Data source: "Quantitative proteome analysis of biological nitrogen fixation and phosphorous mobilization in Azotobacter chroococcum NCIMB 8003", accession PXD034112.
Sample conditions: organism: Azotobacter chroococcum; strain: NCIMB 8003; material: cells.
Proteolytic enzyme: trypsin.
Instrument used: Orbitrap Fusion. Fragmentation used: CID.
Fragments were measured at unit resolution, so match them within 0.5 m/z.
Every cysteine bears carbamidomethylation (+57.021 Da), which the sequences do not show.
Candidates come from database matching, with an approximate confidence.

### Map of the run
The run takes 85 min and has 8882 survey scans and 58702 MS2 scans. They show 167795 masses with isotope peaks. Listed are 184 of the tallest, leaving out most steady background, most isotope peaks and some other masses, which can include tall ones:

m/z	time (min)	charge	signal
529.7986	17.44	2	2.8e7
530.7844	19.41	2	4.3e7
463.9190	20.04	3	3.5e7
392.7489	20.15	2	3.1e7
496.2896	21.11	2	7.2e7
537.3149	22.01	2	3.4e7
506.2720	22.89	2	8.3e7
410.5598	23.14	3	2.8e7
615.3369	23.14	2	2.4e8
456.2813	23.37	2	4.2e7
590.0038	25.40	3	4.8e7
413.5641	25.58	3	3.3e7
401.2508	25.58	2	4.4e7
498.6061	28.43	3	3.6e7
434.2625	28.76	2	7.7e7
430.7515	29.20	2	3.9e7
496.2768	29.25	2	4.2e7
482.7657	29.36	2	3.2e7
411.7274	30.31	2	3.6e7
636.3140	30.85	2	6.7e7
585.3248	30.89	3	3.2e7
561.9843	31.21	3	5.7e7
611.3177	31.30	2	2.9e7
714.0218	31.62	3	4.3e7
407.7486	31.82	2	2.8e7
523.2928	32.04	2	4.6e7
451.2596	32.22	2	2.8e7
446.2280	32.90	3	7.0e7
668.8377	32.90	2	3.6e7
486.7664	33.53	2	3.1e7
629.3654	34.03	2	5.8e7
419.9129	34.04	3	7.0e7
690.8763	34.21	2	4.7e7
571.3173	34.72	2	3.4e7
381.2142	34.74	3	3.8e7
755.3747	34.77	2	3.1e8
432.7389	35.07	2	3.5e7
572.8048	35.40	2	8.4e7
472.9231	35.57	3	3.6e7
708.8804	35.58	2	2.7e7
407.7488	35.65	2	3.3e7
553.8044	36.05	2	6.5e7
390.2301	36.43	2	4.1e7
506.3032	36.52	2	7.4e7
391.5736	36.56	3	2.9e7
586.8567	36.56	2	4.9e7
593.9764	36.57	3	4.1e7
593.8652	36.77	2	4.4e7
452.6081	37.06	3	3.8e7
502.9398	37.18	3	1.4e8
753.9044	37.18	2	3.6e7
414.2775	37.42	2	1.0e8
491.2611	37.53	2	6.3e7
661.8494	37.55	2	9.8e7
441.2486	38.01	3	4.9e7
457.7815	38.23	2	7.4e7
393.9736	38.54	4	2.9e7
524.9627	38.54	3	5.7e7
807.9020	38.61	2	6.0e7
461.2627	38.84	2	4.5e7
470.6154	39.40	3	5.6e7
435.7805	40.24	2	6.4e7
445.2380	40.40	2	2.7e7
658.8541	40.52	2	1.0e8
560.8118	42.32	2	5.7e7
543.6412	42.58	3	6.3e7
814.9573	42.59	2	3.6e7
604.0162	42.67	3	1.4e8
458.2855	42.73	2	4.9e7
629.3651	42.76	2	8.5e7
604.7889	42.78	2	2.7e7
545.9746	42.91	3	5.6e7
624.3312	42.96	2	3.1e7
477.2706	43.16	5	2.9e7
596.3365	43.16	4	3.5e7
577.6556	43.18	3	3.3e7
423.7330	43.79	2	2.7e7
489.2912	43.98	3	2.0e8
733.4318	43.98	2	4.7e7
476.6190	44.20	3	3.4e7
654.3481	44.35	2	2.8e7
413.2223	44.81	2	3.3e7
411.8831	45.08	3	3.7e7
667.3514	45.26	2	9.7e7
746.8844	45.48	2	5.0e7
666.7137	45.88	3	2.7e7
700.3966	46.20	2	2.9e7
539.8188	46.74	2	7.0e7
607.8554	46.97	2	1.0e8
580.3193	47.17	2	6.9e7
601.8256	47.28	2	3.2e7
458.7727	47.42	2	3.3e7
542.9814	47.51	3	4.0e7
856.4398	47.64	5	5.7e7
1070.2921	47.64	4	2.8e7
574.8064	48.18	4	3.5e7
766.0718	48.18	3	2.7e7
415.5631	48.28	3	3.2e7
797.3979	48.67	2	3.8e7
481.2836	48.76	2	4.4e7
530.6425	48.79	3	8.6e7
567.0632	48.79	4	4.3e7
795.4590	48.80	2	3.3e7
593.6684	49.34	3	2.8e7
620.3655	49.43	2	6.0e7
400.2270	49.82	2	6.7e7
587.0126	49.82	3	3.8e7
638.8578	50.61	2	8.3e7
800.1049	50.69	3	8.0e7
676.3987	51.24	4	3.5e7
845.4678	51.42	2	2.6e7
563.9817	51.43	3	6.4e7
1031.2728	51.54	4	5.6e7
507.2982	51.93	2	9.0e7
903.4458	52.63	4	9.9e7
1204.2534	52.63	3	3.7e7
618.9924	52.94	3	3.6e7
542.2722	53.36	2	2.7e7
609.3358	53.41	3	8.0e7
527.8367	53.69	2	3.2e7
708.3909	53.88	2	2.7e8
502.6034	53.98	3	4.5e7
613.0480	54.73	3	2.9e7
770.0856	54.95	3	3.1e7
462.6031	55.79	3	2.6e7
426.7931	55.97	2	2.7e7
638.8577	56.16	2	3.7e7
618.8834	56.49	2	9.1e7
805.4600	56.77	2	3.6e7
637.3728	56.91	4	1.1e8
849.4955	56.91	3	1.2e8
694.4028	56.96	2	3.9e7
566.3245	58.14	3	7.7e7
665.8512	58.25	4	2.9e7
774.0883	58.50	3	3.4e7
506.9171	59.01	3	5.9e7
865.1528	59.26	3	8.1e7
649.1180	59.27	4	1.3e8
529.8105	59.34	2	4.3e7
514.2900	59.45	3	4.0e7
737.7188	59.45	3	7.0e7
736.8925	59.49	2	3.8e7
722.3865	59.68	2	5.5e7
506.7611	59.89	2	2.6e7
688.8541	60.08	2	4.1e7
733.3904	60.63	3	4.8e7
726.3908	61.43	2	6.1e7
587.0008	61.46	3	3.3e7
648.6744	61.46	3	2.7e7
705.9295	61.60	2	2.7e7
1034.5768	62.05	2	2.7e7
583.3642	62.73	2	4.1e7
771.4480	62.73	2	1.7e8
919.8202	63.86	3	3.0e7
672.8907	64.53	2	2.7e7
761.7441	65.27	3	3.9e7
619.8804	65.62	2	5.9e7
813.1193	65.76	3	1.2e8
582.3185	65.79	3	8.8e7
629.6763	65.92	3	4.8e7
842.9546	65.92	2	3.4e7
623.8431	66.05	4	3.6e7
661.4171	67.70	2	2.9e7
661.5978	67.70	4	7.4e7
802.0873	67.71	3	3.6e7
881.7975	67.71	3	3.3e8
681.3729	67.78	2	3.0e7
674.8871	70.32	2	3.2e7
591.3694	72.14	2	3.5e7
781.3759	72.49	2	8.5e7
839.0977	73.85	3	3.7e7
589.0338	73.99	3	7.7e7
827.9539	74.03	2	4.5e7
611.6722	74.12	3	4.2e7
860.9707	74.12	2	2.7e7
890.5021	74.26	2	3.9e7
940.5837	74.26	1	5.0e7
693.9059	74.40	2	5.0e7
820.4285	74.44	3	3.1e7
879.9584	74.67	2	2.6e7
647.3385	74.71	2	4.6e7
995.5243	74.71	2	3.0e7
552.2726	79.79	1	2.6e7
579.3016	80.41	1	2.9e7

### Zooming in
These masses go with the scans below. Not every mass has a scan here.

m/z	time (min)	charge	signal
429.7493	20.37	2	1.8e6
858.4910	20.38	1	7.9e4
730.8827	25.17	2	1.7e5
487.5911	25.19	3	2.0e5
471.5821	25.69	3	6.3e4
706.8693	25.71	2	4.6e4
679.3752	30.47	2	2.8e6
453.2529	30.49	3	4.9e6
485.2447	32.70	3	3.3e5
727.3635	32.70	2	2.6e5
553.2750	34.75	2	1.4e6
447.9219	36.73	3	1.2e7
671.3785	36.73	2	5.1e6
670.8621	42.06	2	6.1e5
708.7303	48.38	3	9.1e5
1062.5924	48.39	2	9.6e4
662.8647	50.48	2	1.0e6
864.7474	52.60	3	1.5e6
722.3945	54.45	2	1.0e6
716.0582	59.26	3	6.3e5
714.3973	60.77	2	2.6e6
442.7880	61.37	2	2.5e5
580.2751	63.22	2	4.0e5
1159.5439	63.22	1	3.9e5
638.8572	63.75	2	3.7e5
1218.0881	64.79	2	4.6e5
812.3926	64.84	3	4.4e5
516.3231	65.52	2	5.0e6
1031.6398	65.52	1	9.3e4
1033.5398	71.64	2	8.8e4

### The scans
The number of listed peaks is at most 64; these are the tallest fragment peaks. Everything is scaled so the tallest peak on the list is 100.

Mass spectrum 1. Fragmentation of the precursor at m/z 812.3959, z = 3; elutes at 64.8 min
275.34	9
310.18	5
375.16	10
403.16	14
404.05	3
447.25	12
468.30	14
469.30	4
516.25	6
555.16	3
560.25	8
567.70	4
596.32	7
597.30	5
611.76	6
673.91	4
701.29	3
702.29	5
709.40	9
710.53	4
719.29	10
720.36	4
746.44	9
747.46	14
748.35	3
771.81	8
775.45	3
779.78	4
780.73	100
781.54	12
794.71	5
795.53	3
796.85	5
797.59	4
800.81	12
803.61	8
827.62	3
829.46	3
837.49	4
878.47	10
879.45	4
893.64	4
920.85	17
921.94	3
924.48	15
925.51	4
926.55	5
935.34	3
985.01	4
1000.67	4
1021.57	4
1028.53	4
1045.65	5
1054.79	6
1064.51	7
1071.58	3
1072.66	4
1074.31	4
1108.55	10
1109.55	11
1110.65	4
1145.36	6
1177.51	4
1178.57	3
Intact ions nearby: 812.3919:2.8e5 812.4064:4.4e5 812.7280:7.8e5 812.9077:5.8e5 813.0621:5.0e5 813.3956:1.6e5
Rank 1: QYQADISEQAETFSQIQSAYK
Posterior probability: 99%
Explained peaks: y2 at 310.18; b3-NH3 at 403.16; b3-NH3 13C at 404.05; y4 at 468.30; y4 13C at 469.30; y5 at 596.32; b6-H2O at 701.29; b6-NH3 at 702.29; y6 at 709.40; y6 13C at 710.53; b6 at 719.29; b6 13C at 720.36; b13-H2O(2+) at 747.46; y7 at 837.49; b16(2+) at 920.85; y8 at 924.48; y8 13C at 925.51; b8 at 935.34; y9 at 1071.58; y19(2+) at 1072.66

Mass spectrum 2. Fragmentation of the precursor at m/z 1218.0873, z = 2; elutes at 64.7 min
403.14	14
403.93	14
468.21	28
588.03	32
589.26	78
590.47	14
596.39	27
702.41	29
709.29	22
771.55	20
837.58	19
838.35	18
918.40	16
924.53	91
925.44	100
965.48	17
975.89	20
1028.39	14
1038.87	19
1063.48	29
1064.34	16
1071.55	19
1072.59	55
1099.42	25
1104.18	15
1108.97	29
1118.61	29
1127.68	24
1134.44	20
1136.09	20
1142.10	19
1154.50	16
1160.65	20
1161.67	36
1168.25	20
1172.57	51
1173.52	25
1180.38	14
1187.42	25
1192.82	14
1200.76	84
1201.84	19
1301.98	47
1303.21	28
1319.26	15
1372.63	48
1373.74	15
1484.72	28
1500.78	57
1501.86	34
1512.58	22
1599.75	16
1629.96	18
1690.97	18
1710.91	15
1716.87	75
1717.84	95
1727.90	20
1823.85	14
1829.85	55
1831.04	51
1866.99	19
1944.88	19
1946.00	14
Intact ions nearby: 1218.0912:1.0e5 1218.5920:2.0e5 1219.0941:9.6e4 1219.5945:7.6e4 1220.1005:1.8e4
The same neutral mass as scan 1, in a different charge state and at about the same time. Recurring here: that scan's y4, y5, y6, y7, y8, y9 and y19(2+).
Rank 1: QYQADISEQAETFSQIQSAYK
Posterior probability: 99%
Explained peaks: b3-NH3 at 403.14; y4 at 468.21; b5-NH3 at 589.26; y5 at 596.39; b6-NH3 at 702.41; y6 at 709.29; y7 at 837.58; b8-NH3 at 918.40; y8 at 924.53; b9 at 1063.48; b9 13C at 1064.34; y9 at 1071.55; y19(2+) at 1072.59; b10 at 1134.44; y20(2+) or y10-H2O at 1154.50; y10 at 1172.57; y10 13C at 1173.52; y11 at 1301.98; y12 at 1372.63; y12 13C at 1373.74; y13 at 1500.78; y13 13C at 1501.86; y14 at 1629.96; y15 at 1716.87; y15 13C at 1717.84; y16 at 1829.85; y16 13C at 1831.04; y17 at 1944.88; y17 13C at 1946.00

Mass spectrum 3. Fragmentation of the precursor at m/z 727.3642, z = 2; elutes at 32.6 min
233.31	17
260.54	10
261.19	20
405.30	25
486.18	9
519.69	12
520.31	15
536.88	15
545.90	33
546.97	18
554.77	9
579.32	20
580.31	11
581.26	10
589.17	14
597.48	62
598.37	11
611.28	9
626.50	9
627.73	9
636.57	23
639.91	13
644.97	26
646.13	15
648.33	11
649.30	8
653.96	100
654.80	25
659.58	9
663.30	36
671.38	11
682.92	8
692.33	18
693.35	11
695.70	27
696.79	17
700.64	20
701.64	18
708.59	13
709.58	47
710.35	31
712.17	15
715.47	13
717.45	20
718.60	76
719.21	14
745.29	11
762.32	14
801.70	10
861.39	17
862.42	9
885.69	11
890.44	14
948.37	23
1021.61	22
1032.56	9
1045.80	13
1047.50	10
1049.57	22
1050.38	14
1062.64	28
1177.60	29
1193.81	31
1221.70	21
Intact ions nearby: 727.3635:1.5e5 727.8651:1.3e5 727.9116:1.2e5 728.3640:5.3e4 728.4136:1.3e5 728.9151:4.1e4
Rank 1: FLMNSVNKDKEE
Posterior probability: 99%
Explained peaks: a2 at 233.31; b2 at 261.19; y3 at 405.30; y4 at 520.31; y10(2+) at 597.48; y5 at 648.33; y11(2+) or b11(2+) at 653.96; b6 at 692.33; prec-H2O(2+) at 718.60; y6 at 762.32; y7 at 861.39; y7 13C at 862.42; y8 at 948.37; b9-NH3 at 1032.56; b9 at 1049.57; b9 13C at 1050.38; y9 at 1062.64; b10 at 1177.60; y10 at 1193.81

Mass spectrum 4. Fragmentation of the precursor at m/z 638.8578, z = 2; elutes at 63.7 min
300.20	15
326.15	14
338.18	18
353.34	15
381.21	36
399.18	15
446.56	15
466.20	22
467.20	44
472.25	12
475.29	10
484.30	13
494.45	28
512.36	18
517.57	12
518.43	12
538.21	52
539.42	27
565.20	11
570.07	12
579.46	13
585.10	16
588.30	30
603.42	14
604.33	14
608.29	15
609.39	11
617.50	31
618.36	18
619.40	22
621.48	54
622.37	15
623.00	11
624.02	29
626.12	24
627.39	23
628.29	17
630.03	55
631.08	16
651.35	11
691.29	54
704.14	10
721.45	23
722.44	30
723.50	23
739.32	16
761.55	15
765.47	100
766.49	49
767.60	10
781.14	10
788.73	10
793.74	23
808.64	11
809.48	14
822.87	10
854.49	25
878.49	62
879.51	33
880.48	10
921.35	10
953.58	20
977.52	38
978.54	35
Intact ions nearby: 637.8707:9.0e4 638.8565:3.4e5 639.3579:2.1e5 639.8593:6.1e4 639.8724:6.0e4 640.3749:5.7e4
Rank 1: EGIVINLAEYR
Posterior probability: 95%
Explained peaks: b3 at 300.20; y5(2+) at 326.15; y2 at 338.18; b4-H2O at 381.21; b4 at 399.18; y3 at 467.20; b5 at 512.36; y4 at 538.21; b6-H2O at 608.29; prec-H2O(2+) at 630.03; y5 at 651.35; b7-H2O at 721.45; b7 at 739.32; y6 at 765.47; y6 13C at 766.49; y7 at 878.49; y7 13C at 879.51; y8 at 977.52

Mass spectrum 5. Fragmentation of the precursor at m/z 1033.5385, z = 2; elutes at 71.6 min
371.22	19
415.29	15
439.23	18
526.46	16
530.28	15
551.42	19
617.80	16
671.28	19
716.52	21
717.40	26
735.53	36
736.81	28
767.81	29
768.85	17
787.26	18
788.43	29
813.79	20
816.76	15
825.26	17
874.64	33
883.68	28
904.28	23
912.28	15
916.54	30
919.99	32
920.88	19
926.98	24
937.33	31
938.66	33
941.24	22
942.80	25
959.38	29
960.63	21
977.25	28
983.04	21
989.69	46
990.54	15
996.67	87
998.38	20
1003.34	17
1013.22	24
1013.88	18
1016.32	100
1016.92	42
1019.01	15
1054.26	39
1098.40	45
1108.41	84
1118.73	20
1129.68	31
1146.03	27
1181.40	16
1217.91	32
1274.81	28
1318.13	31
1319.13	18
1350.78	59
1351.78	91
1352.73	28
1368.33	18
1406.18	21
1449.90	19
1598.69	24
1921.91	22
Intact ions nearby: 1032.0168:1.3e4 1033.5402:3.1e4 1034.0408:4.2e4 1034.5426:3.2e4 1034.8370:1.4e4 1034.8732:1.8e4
Rank 1: IEQVFVAGDGLSDQEFAIK
Posterior probability: 99%
Explained peaks: b3 at 371.22; b6 at 716.52; y6-H2O at 717.40; y6 at 735.53; y8 at 937.33; b9 at 959.38; y18(2+) at 977.25; b11 at 1129.68; y13 at 1350.78; y14 at 1449.90

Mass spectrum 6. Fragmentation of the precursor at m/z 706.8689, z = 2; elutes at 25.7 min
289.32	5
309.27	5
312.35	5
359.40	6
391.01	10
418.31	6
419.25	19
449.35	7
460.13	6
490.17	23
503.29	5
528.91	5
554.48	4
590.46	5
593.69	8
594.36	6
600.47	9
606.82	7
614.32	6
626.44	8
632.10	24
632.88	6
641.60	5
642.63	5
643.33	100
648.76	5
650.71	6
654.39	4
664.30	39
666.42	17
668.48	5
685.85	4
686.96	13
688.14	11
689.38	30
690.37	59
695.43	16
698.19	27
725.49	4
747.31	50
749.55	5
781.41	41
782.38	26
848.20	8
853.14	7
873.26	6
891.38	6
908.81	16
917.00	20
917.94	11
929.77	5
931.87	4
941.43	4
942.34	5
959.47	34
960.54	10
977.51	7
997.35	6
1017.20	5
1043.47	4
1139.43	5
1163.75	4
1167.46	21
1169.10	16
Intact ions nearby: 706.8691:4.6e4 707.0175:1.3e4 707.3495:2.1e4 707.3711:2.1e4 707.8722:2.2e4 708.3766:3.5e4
Rank 1: IIARPDDEQEAR
Posterior probability: 95%
Explained peaks: y4 at 503.29; y5-H2O at 614.32; y5 at 632.10; b6 at 666.42; prec-H2O(2+) at 698.19; y6 at 747.31; b7 at 781.41; b7 13C at 782.38; y8-H2O at 941.43; y8-NH3 at 942.34; y8 at 959.47; y8 13C at 960.54; b10 at 1167.46

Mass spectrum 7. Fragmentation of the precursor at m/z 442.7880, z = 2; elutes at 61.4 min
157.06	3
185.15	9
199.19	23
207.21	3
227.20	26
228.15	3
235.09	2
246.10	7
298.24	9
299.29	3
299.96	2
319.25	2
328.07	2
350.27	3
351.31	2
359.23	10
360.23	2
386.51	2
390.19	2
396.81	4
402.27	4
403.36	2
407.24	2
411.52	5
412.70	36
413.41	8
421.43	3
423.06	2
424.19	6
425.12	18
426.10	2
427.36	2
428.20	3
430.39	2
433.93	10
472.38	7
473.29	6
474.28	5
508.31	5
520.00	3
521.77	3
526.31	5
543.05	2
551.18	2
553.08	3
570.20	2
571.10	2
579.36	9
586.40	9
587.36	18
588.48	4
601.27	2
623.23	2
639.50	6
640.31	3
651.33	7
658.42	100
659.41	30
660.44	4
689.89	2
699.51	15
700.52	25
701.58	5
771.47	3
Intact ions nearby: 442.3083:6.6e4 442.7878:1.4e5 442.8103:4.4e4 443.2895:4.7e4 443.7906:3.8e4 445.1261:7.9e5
Rank 1: LLADLLAR
Posterior probability: 95%
Explained peaks: a2 at 199.19; b2 at 227.20; y2 at 246.10; b3 at 298.24; y3 at 359.23; y3 13C at 360.23; prec-H2O(2+) at 433.93; y4 at 472.38; b5-H2O at 508.31; b5 at 526.31; y5 at 587.36; y5 13C at 588.48; b6 at 639.50; y6 at 658.42; y6 13C at 659.41; y7 at 771.47

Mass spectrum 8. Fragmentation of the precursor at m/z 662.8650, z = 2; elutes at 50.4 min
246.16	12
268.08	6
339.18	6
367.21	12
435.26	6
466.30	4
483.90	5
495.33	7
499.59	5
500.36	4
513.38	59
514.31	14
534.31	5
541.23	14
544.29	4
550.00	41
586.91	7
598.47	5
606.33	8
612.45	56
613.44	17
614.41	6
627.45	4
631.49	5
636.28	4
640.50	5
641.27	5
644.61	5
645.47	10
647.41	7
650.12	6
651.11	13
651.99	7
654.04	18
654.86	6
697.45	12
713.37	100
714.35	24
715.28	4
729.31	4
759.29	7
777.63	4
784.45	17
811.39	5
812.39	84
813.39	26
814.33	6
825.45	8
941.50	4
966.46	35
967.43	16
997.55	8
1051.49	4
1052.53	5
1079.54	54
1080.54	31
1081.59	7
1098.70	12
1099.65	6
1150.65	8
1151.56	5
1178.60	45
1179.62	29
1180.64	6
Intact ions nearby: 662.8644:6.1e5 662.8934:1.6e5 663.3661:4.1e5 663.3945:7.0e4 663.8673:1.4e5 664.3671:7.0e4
Rank 1: (pyro)-QAAMRGDVPGLVK
Posterior probability: 99%
Explained peaks: y2 at 246.16; b4-H2O at 367.21; y5-H2O at 495.33; y5 at 513.38; y5 13C at 514.31; b5 at 541.23; y6 at 612.45; y6 13C at 613.44; prec-H2O(2+) at 654.04; b7 at 713.37; b7 13C at 714.35; y8 at 784.45; b8 at 812.39; b8 13C at 813.39; b10 at 966.46; b10 13C at 967.43; b11 at 1079.54; b11 13C at 1080.54; a12 at 1150.65; b12 at 1178.60; b12 13C at 1179.62

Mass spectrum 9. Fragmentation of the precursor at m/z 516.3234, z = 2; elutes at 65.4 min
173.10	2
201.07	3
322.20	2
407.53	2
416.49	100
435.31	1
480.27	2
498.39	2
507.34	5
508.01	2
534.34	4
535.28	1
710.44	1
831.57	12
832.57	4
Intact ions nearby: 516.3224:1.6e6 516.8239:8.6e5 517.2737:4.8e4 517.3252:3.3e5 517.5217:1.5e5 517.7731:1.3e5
Rank 1: SLPTVVLFR
Posterior probability: 99%
Explained peaks: a2 at 173.10; b2 at 201.07; y2 at 322.20; y7(2+) at 416.49; y3 at 435.31; b5-H2O at 480.27; b5 at 498.39; prec-H2O(2+) at 507.34; y4 at 534.34; y4 13C at 535.28; b7 at 710.44; y7 at 831.57; y7 13C at 832.57

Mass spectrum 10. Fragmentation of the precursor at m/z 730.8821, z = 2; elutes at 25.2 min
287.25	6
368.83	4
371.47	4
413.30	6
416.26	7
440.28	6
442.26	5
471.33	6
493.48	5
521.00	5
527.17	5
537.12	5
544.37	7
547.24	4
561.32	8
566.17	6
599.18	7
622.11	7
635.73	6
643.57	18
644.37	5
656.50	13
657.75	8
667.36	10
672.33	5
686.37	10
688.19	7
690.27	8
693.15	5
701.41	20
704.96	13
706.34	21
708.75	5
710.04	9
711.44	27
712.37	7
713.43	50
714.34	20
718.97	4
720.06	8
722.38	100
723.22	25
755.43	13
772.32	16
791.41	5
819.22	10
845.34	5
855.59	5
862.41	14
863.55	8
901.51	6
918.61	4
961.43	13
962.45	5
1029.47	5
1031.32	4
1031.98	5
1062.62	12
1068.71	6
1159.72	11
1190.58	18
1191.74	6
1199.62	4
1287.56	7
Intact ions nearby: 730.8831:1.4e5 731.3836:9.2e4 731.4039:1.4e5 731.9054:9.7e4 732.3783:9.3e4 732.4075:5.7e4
Rank 1: NRQTVGVGAGQMSR
Posterior probability: 99%
Explained peaks: y5-NH3 at 561.32; b6 at 656.50; y7 at 706.34; b7 at 755.43; y9-NH3 at 845.34; y9 at 862.41; y9 13C at 863.55; y10 at 961.43; y10 13C at 962.45; y11 at 1062.62; b11 at 1068.71; y12 at 1190.58; y12 13C at 1191.74; b12 at 1199.62

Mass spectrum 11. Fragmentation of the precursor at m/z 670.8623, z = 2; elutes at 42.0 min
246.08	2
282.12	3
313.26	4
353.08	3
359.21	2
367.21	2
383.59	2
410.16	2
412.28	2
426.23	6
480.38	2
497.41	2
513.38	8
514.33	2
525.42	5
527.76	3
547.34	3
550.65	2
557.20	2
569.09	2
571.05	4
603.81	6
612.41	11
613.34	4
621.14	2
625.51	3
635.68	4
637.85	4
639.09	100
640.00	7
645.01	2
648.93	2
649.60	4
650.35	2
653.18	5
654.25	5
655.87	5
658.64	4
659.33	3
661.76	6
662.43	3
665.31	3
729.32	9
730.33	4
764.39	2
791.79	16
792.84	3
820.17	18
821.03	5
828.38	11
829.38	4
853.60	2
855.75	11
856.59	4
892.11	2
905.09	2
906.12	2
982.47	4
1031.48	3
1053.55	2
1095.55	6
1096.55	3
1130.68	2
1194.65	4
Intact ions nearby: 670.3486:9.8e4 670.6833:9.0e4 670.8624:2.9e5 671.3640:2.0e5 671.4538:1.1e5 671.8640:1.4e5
Compared with scan 8, the neutral mass is about 15.99 Da heavier. Shared peaks include that scan's y5 and y6. Moved by the same mass: scan 8's b7 to 729.32, b8 to 828.38, b10 to 982.47, b11 to 1095.55, b12 to 1194.65.
Rank 1: (pyro)-QAAM(ox)RGDVPGLVK
Posterior probability: 99%
Explained peaks: y3 at 359.21; y5 at 513.38; y5 13C at 514.33; y6 at 612.41; y6 13C at 613.34; b7 at 729.32; b7 13C at 730.33; b8 at 828.38; b8 13C at 829.38; b10 at 982.47; b11 at 1095.55; b11 13C at 1096.55; b12 at 1194.65

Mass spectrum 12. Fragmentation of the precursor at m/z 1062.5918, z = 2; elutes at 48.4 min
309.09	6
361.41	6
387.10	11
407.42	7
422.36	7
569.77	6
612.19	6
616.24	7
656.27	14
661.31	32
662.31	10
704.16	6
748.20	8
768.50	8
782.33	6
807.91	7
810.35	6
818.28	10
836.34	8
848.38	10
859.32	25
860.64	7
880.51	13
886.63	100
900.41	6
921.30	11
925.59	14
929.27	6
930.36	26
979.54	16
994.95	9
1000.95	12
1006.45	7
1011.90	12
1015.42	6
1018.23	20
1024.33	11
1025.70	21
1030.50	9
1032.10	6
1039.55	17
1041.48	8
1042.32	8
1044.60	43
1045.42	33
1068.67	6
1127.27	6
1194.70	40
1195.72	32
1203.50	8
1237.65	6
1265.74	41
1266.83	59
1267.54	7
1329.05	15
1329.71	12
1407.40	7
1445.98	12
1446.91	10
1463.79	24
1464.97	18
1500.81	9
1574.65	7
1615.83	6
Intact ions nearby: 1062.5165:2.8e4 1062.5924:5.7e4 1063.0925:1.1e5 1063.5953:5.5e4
Rank 1: LLRPAMVVVSKAPTPSSDGQA
Posterior probability: 90%
Explained peaks: y7 at 661.31; y7 13C at 662.31; y9 at 859.32; b8 at 880.51; b18(2+) at 925.59; y10 at 930.36; b9 at 979.54; y20(2+) at 1006.45; b20(2+) at 1018.23; y11-NH3 at 1041.48; b11 at 1194.70; b11 13C at 1195.72; a12 at 1237.65; b12 at 1265.74; b14 at 1463.79; b14 13C at 1464.97

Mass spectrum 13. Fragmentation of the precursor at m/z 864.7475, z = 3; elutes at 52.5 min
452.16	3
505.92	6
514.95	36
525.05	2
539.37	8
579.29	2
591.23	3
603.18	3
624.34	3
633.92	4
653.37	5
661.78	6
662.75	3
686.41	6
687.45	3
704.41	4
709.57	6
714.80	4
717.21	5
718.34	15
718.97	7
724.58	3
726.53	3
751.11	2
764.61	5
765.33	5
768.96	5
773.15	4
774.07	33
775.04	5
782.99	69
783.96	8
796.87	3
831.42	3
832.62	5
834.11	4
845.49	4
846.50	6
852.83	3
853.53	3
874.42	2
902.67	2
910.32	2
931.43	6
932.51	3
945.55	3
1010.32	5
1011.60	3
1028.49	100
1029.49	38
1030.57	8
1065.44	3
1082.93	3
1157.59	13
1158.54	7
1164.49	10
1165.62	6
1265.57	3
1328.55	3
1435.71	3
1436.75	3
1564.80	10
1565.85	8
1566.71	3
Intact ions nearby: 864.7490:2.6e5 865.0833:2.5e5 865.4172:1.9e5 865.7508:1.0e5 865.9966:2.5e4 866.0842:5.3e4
Rank 1: NTDTERQGYVTGLEPGTSFSYNR
Posterior probability: 99%
Explained peaks: y9(2+) at 514.95; y4 at 539.37; y5 at 686.41; y5 13C at 687.45; b13(2+) at 718.34; y14(2+) at 764.61; b14-H2O(2+) at 774.07; b14(2+) at 782.99; b15(2+) at 831.42; b7 at 845.49; y8 at 931.43; y8 13C at 932.51; y9 at 1028.49; y9 13C at 1029.49; b9 at 1065.44; y10 at 1157.59; y10 13C at 1158.54; b10 at 1164.49; b10 13C at 1165.62; b11 at 1265.57; b13 at 1435.71; b13 13C at 1436.75; b14 at 1564.80; b14 13C at 1565.85

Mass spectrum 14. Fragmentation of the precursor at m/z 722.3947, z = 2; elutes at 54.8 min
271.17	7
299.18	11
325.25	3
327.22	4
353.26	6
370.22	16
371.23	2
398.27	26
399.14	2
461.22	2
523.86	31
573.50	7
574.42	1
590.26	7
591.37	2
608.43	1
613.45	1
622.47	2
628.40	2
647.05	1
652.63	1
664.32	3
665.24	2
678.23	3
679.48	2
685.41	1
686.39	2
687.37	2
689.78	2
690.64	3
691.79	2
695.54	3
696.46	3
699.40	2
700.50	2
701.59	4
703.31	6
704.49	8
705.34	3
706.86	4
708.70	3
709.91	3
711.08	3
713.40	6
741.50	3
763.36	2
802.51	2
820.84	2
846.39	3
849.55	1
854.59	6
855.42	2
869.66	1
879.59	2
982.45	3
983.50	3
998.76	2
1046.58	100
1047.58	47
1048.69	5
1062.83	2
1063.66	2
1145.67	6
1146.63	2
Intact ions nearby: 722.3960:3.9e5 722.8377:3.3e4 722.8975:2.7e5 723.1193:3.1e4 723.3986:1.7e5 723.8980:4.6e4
Rank 1: AGGLVPM(ox)VIEQSAR
Posterior probability: 99%
Explained peaks: a4 at 271.17; b4 at 299.18; a5 at 370.22; b5 at 398.27; b5 13C at 399.14; y4 at 461.22; y9(2+) at 523.86; y5 at 590.26; y5 13C at 591.37; y6-NH3 at 686.39; y6 at 703.31; b8 at 741.50; y7 at 802.51; b9 at 854.59; b9 13C at 855.42; b10 at 983.50; y9 at 1046.58; y9 13C at 1047.58; y10 at 1145.67; y10 13C at 1146.63

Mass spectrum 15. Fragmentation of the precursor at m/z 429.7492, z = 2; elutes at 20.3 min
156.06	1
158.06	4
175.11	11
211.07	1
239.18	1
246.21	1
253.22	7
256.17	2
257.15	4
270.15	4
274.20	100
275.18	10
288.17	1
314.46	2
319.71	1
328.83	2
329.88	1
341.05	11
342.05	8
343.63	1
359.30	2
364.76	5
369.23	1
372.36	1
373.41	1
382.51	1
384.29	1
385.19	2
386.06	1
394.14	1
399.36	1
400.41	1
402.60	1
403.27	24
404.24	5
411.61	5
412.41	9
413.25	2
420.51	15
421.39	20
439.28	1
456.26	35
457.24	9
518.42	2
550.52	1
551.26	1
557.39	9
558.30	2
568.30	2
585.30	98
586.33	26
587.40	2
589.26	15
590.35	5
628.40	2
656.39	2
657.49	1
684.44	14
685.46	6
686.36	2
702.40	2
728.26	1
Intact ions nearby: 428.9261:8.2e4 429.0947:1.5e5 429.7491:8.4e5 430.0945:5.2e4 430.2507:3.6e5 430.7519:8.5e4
Rank 1: LRADEVR
Posterior probability: 95%
Explained peaks: y1-NH3 at 158.06; y1 at 175.11; b2-NH3 at 253.22; y2-NH3 at 257.15; b2 at 270.15; y2 at 274.20; y3 at 403.27; y3 13C at 404.24; prec-H2O(2+) at 420.51; b4 at 456.26; b4 13C at 457.24; b5 at 585.30; b5 13C at 586.33; y5 at 589.26; y5 13C at 590.35; b6 at 684.44; b6 13C at 685.46

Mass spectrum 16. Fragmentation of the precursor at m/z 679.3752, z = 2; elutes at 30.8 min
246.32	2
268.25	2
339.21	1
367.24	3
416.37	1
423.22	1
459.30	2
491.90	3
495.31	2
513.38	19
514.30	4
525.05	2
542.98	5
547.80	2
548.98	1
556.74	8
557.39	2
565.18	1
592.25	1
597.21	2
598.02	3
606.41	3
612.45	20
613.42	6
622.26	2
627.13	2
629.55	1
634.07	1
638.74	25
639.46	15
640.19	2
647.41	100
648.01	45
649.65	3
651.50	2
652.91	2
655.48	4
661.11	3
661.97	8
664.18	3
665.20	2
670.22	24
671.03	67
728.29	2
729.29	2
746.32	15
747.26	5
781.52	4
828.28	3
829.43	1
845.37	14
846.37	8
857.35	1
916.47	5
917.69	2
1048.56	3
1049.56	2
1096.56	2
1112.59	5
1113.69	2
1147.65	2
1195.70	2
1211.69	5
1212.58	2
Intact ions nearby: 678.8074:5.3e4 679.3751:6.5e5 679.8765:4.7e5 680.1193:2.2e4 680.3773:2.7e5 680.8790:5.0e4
Against scan 11, this peptide measures about 17.03 Da heavier. The peaks in common include that scan's y5 and y6. Moved by the same mass: scan 11's b7 to 746.32, b8 to 845.37, b11 to 1112.59.
Rank 1: QAAM(ox)RGDVPGLVK
Posterior probability: 90%
Explained peaks: y5-H2O at 495.31; y5 at 513.38; y5 13C at 514.30; b5-NH3 at 557.39; y6 at 612.45; prec-H2O(2+) at 670.22; b7 at 746.32; b7 13C at 747.26; b8 at 845.37; b8 13C at 846.37; b11 at 1112.59; b11 13C at 1113.69

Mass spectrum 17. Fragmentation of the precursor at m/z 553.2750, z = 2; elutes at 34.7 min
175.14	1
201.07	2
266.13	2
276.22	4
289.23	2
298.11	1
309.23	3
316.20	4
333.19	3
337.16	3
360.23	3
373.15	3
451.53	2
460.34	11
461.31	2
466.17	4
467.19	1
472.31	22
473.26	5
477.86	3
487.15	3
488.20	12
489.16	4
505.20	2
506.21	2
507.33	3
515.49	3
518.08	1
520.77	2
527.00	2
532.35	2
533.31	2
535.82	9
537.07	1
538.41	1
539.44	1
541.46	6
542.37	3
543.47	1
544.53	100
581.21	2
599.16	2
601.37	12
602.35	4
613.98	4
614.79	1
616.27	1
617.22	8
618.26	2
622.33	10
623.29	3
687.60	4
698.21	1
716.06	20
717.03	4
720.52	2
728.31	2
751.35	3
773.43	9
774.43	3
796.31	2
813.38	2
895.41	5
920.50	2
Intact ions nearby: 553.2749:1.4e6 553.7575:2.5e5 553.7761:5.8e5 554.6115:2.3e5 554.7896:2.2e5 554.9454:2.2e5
Rank 1: QGFGDEPVTR
Posterior probability: 99%
Explained peaks: y1 at 175.14; y2 at 276.22; b3-NH3 at 316.20; b3 at 333.19; b4-NH3 at 373.15; y4 at 472.31; y4 13C at 473.26; b5-H2O at 487.15; b5-NH3 at 488.20; b5-NH3 13C at 489.16; b5 at 505.20; prec-H2O(2+) at 544.53; y5 at 601.37; y5 13C at 602.35; b6-NH3 at 617.22; b6-NH3 13C at 618.26; y7 at 773.43; y7 13C at 774.43

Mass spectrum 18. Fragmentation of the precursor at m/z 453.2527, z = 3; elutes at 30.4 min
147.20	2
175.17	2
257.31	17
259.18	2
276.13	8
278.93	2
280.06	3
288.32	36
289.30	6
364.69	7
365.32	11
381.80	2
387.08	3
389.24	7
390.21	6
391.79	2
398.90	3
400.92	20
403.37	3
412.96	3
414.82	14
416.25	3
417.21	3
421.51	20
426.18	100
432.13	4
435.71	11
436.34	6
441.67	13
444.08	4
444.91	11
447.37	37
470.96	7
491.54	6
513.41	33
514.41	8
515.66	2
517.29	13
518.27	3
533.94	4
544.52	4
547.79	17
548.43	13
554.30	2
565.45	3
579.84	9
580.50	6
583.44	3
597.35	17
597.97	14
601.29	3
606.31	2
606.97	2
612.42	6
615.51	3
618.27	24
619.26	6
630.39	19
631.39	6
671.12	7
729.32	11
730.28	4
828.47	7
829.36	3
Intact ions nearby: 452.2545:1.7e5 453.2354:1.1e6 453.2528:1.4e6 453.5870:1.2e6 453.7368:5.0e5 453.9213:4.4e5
Rank 1: QAAM(ox)RGDVPGLVK
Posterior probability: 99%
Explained peaks: y1 at 147.20; y5(2+) at 257.31; y4 at 416.25; prec-H2O(3+) at 447.37; y9(2+) at 470.96; y5 at 513.41; y5 13C at 514.41; y10(2+) at 544.52; b11-H2O(2+) at 547.79; y11(2+) at 579.84; b12-H2O(2+) at 597.35; y6 at 612.42; y12(2+) at 615.51

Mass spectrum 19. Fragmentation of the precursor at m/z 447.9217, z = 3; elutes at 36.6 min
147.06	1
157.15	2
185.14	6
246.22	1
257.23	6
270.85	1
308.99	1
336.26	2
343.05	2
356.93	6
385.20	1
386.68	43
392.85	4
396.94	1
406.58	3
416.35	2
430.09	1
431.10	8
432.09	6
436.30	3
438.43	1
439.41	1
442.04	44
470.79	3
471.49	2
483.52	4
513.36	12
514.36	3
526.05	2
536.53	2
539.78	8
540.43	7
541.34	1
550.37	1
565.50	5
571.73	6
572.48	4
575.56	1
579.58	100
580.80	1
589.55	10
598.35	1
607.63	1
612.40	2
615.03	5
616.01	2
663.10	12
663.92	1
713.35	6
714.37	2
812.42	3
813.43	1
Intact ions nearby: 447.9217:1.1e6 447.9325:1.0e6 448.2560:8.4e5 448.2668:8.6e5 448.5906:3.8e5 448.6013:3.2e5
Relative to scan 18, this peptide measures about 15.99 Da lighter. The peaks in common include that scan's y4, y5, y5(2+), y6 and y9(2+). Shifted by that mass, divided by the ion's charge: scan 18's y10(2+) to 536.53, y11(2+) to 571.73.
Rank 1: QAAMRGDVPGLVK
Posterior probability: 99%
Explained peaks: y5(2+) at 257.23; y8(2+) at 392.85; y4 at 416.35; prec-H2O(3+) at 442.04; y9(2+) at 470.79; y5 at 513.36; y5 13C at 514.36; y10(2+) at 536.53; y11(2+) at 571.73; b12-H2O(2+) at 589.55; y6 at 612.40; b7-NH3 at 713.35; b7-NH3 13C at 714.37; b8-NH3 at 812.42; b8-NH3 13C at 813.43

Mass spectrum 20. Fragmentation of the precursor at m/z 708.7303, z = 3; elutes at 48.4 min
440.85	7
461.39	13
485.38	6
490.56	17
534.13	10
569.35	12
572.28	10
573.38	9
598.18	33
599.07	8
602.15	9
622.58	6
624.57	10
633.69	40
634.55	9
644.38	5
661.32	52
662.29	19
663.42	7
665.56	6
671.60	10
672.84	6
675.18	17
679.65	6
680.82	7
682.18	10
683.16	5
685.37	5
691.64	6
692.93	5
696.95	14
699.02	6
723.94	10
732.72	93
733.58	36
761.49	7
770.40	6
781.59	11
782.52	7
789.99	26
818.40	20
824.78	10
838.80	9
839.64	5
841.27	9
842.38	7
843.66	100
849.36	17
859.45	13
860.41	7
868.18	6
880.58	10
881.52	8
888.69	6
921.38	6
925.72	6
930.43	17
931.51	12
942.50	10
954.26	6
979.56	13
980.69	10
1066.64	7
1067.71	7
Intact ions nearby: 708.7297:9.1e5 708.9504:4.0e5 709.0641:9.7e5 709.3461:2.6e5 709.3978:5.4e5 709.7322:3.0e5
Same neutral mass as scan 12, at another charge and at about the same time. Recurring here: scan 12's b8, b9, b18(2+), y7, y9 and y10.
Rank 1: LLRPAMVVVSKAPTPSSDGQA
Posterior probability: 99%
Explained peaks: b9(2+) at 490.56; b10(2+) at 534.13; b11(2+) at 598.18; b12-H2O(2+) at 624.57; b12(2+) or y19(3+) at 633.69; y7 at 661.32; y7 13C at 662.29; b13(2+) at 682.18; b14(2+) at 732.72; b7 at 781.59; b7 13C at 782.52; b16(2+) at 824.78; y9 at 859.45; y9 13C at 860.41; b17(2+) at 868.18; b8 at 880.58; b18(2+) at 925.72; y10 at 930.43; y10 13C at 931.51; b19(2+) at 954.26; b9 at 979.56; b9 13C at 980.69; b10 at 1066.64

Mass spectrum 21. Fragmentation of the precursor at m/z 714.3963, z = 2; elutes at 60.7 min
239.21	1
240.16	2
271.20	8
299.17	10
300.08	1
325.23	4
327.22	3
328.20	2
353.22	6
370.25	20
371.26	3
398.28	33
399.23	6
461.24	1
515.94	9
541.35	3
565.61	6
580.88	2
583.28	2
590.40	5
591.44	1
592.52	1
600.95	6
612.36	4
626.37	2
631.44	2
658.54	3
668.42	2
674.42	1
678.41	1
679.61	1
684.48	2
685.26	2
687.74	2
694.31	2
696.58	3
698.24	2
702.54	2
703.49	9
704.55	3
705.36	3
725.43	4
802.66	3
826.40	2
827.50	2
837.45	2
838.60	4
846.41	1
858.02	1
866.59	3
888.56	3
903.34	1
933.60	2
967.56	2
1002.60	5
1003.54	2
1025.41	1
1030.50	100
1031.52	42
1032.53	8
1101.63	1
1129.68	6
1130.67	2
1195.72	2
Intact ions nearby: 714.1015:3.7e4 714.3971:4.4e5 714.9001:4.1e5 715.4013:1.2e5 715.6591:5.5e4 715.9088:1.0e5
Relative to scan 14, this peptide measures about 16.00 Da lighter. The peaks in common include that scan's b4, b5, y5, y6 and y7. Moved by the same mass, divided by the ion's charge: scan 14's b8 to 725.43, b9 to 838.60, b10 to 967.56, y9 to 1030.50, y9(2+) to 515.94.
Rank 1: AGGLVPMVIEQSAR
Posterior probability: 99%
Explained peaks: a4 at 271.20; b4 at 299.17; a5 at 370.25; b5 at 398.28; b5 13C at 399.23; y9(2+) at 515.94; y10(2+) at 565.61; y5 at 590.40; y5 13C at 591.44; b7 at 626.37; y6 at 703.49; y6 13C at 704.55; b8 at 725.43; y7 at 802.66; b9 at 838.60; b10 at 967.56; y9 at 1030.50; y9 13C at 1031.52; y10 at 1129.68; y10 13C at 1130.67

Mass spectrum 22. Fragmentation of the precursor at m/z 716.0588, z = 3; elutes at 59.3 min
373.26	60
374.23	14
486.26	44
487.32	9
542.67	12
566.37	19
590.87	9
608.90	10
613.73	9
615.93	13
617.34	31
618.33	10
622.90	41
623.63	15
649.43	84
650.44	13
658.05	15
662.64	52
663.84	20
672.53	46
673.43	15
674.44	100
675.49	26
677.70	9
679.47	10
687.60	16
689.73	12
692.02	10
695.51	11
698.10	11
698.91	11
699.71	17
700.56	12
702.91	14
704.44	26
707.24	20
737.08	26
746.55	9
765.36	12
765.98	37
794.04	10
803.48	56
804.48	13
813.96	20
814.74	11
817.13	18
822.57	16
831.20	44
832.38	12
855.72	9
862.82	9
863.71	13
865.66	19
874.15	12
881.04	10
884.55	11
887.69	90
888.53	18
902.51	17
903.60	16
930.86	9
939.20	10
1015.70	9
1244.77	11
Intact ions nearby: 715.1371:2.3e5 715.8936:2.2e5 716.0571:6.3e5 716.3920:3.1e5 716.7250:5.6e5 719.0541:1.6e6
Rank 1: YQQAAAGKDVVIVEGMLPTR
Posterior probability: 90%
Explained peaks: y3 at 373.26; y3 13C at 374.23; y4 at 486.26; y4 13C at 487.32; b11(2+) at 566.37; y5 at 617.34; y5 13C at 618.33; b12(2+) at 622.90; b13(2+) at 672.53; y6 at 674.44; y6 13C at 675.49; b14(2+) at 737.08; b15(2+) at 765.36; y7 at 803.48; y7 13C at 804.48; b16(2+) at 831.20; y8-H2O at 884.55; b17(2+) at 887.69; y8 at 902.51; y9 at 1015.70; b12 at 1244.77

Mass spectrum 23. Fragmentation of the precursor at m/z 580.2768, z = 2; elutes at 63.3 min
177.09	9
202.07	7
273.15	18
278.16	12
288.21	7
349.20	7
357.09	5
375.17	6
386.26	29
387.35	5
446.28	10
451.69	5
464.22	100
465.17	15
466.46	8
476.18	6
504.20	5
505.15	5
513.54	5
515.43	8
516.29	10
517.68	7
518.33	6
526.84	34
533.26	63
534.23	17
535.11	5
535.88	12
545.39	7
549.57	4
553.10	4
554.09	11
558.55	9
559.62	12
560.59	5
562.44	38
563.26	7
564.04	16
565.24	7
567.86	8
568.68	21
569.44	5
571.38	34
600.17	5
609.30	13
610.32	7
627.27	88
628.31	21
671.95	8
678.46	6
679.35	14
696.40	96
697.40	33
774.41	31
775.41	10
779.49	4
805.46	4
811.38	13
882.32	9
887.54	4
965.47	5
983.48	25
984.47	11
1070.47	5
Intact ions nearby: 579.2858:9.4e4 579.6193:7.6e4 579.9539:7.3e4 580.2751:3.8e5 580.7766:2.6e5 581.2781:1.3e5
Rank 1: NSALFYDATSA
Posterior probability: 99%
Explained peaks: y2 at 177.09; b2 at 202.07; b3 at 273.15; y3 at 278.16; y4 at 349.20; b4 at 386.26; b4 13C at 387.35; y5-H2O at 446.28; y5 at 464.22; y5 13C at 465.17; b5-H2O at 515.43; b5-NH3 at 516.29; b5 at 533.26; b5 13C at 534.23; prec-H2O(2+) at 571.38; y6-H2O at 609.30; y6 at 627.27; y6 13C at 628.31; b6-H2O at 678.46; b6-NH3 at 679.35; b6 at 696.40; b6 13C at 697.40; y7 at 774.41; y7 13C at 775.41; b7 at 811.38; b8 at 882.32; y8 at 887.54; b9-H2O at 965.47; b9 at 983.48; b9 13C at 984.47; b10 at 1070.47

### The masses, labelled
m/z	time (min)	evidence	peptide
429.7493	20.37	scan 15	LRADEVR
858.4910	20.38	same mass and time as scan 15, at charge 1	LRADEVR
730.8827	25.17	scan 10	NRQTVGVGAGQMSR
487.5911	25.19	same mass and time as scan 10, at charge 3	NRQTVGVGAGQMSR
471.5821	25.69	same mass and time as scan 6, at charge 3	IIARPDDEQEAR
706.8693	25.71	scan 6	IIARPDDEQEAR
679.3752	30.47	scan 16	QAAM(ox)RGDVPGLVK
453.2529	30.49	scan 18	QAAM(ox)RGDVPGLVK
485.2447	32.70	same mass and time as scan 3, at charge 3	FLMNSVNKDKEE
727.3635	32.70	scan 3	FLMNSVNKDKEE
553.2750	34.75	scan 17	QGFGDEPVTR
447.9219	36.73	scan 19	QAAMRGDVPGLVK
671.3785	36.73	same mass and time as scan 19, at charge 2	QAAMRGDVPGLVK
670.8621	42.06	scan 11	(pyro)-QAAM(ox)RGDVPGLVK
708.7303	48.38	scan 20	LLRPAMVVVSKAPTPSSDGQA
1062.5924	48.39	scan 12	LLRPAMVVVSKAPTPSSDGQA
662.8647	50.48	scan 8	(pyro)-QAAMRGDVPGLVK
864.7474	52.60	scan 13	NTDTERQGYVTGLEPGTSFSYNR
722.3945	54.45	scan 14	AGGLVPM(ox)VIEQSAR
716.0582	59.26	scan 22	YQQAAAGKDVVIVEGMLPTR
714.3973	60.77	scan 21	AGGLVPMVIEQSAR
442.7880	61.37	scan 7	LLADLLAR
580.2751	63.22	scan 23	NSALFYDATSA
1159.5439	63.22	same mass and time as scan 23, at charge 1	NSALFYDATSA
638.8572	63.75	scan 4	EGIVINLAEYR
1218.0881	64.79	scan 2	QYQADISEQAETFSQIQSAYK
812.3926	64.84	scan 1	QYQADISEQAETFSQIQSAYK
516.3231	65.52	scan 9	SLPTVVLFR
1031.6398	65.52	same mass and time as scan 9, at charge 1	SLPTVVLFR
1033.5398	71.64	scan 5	IEQVFVAGDGLSDQEFAIK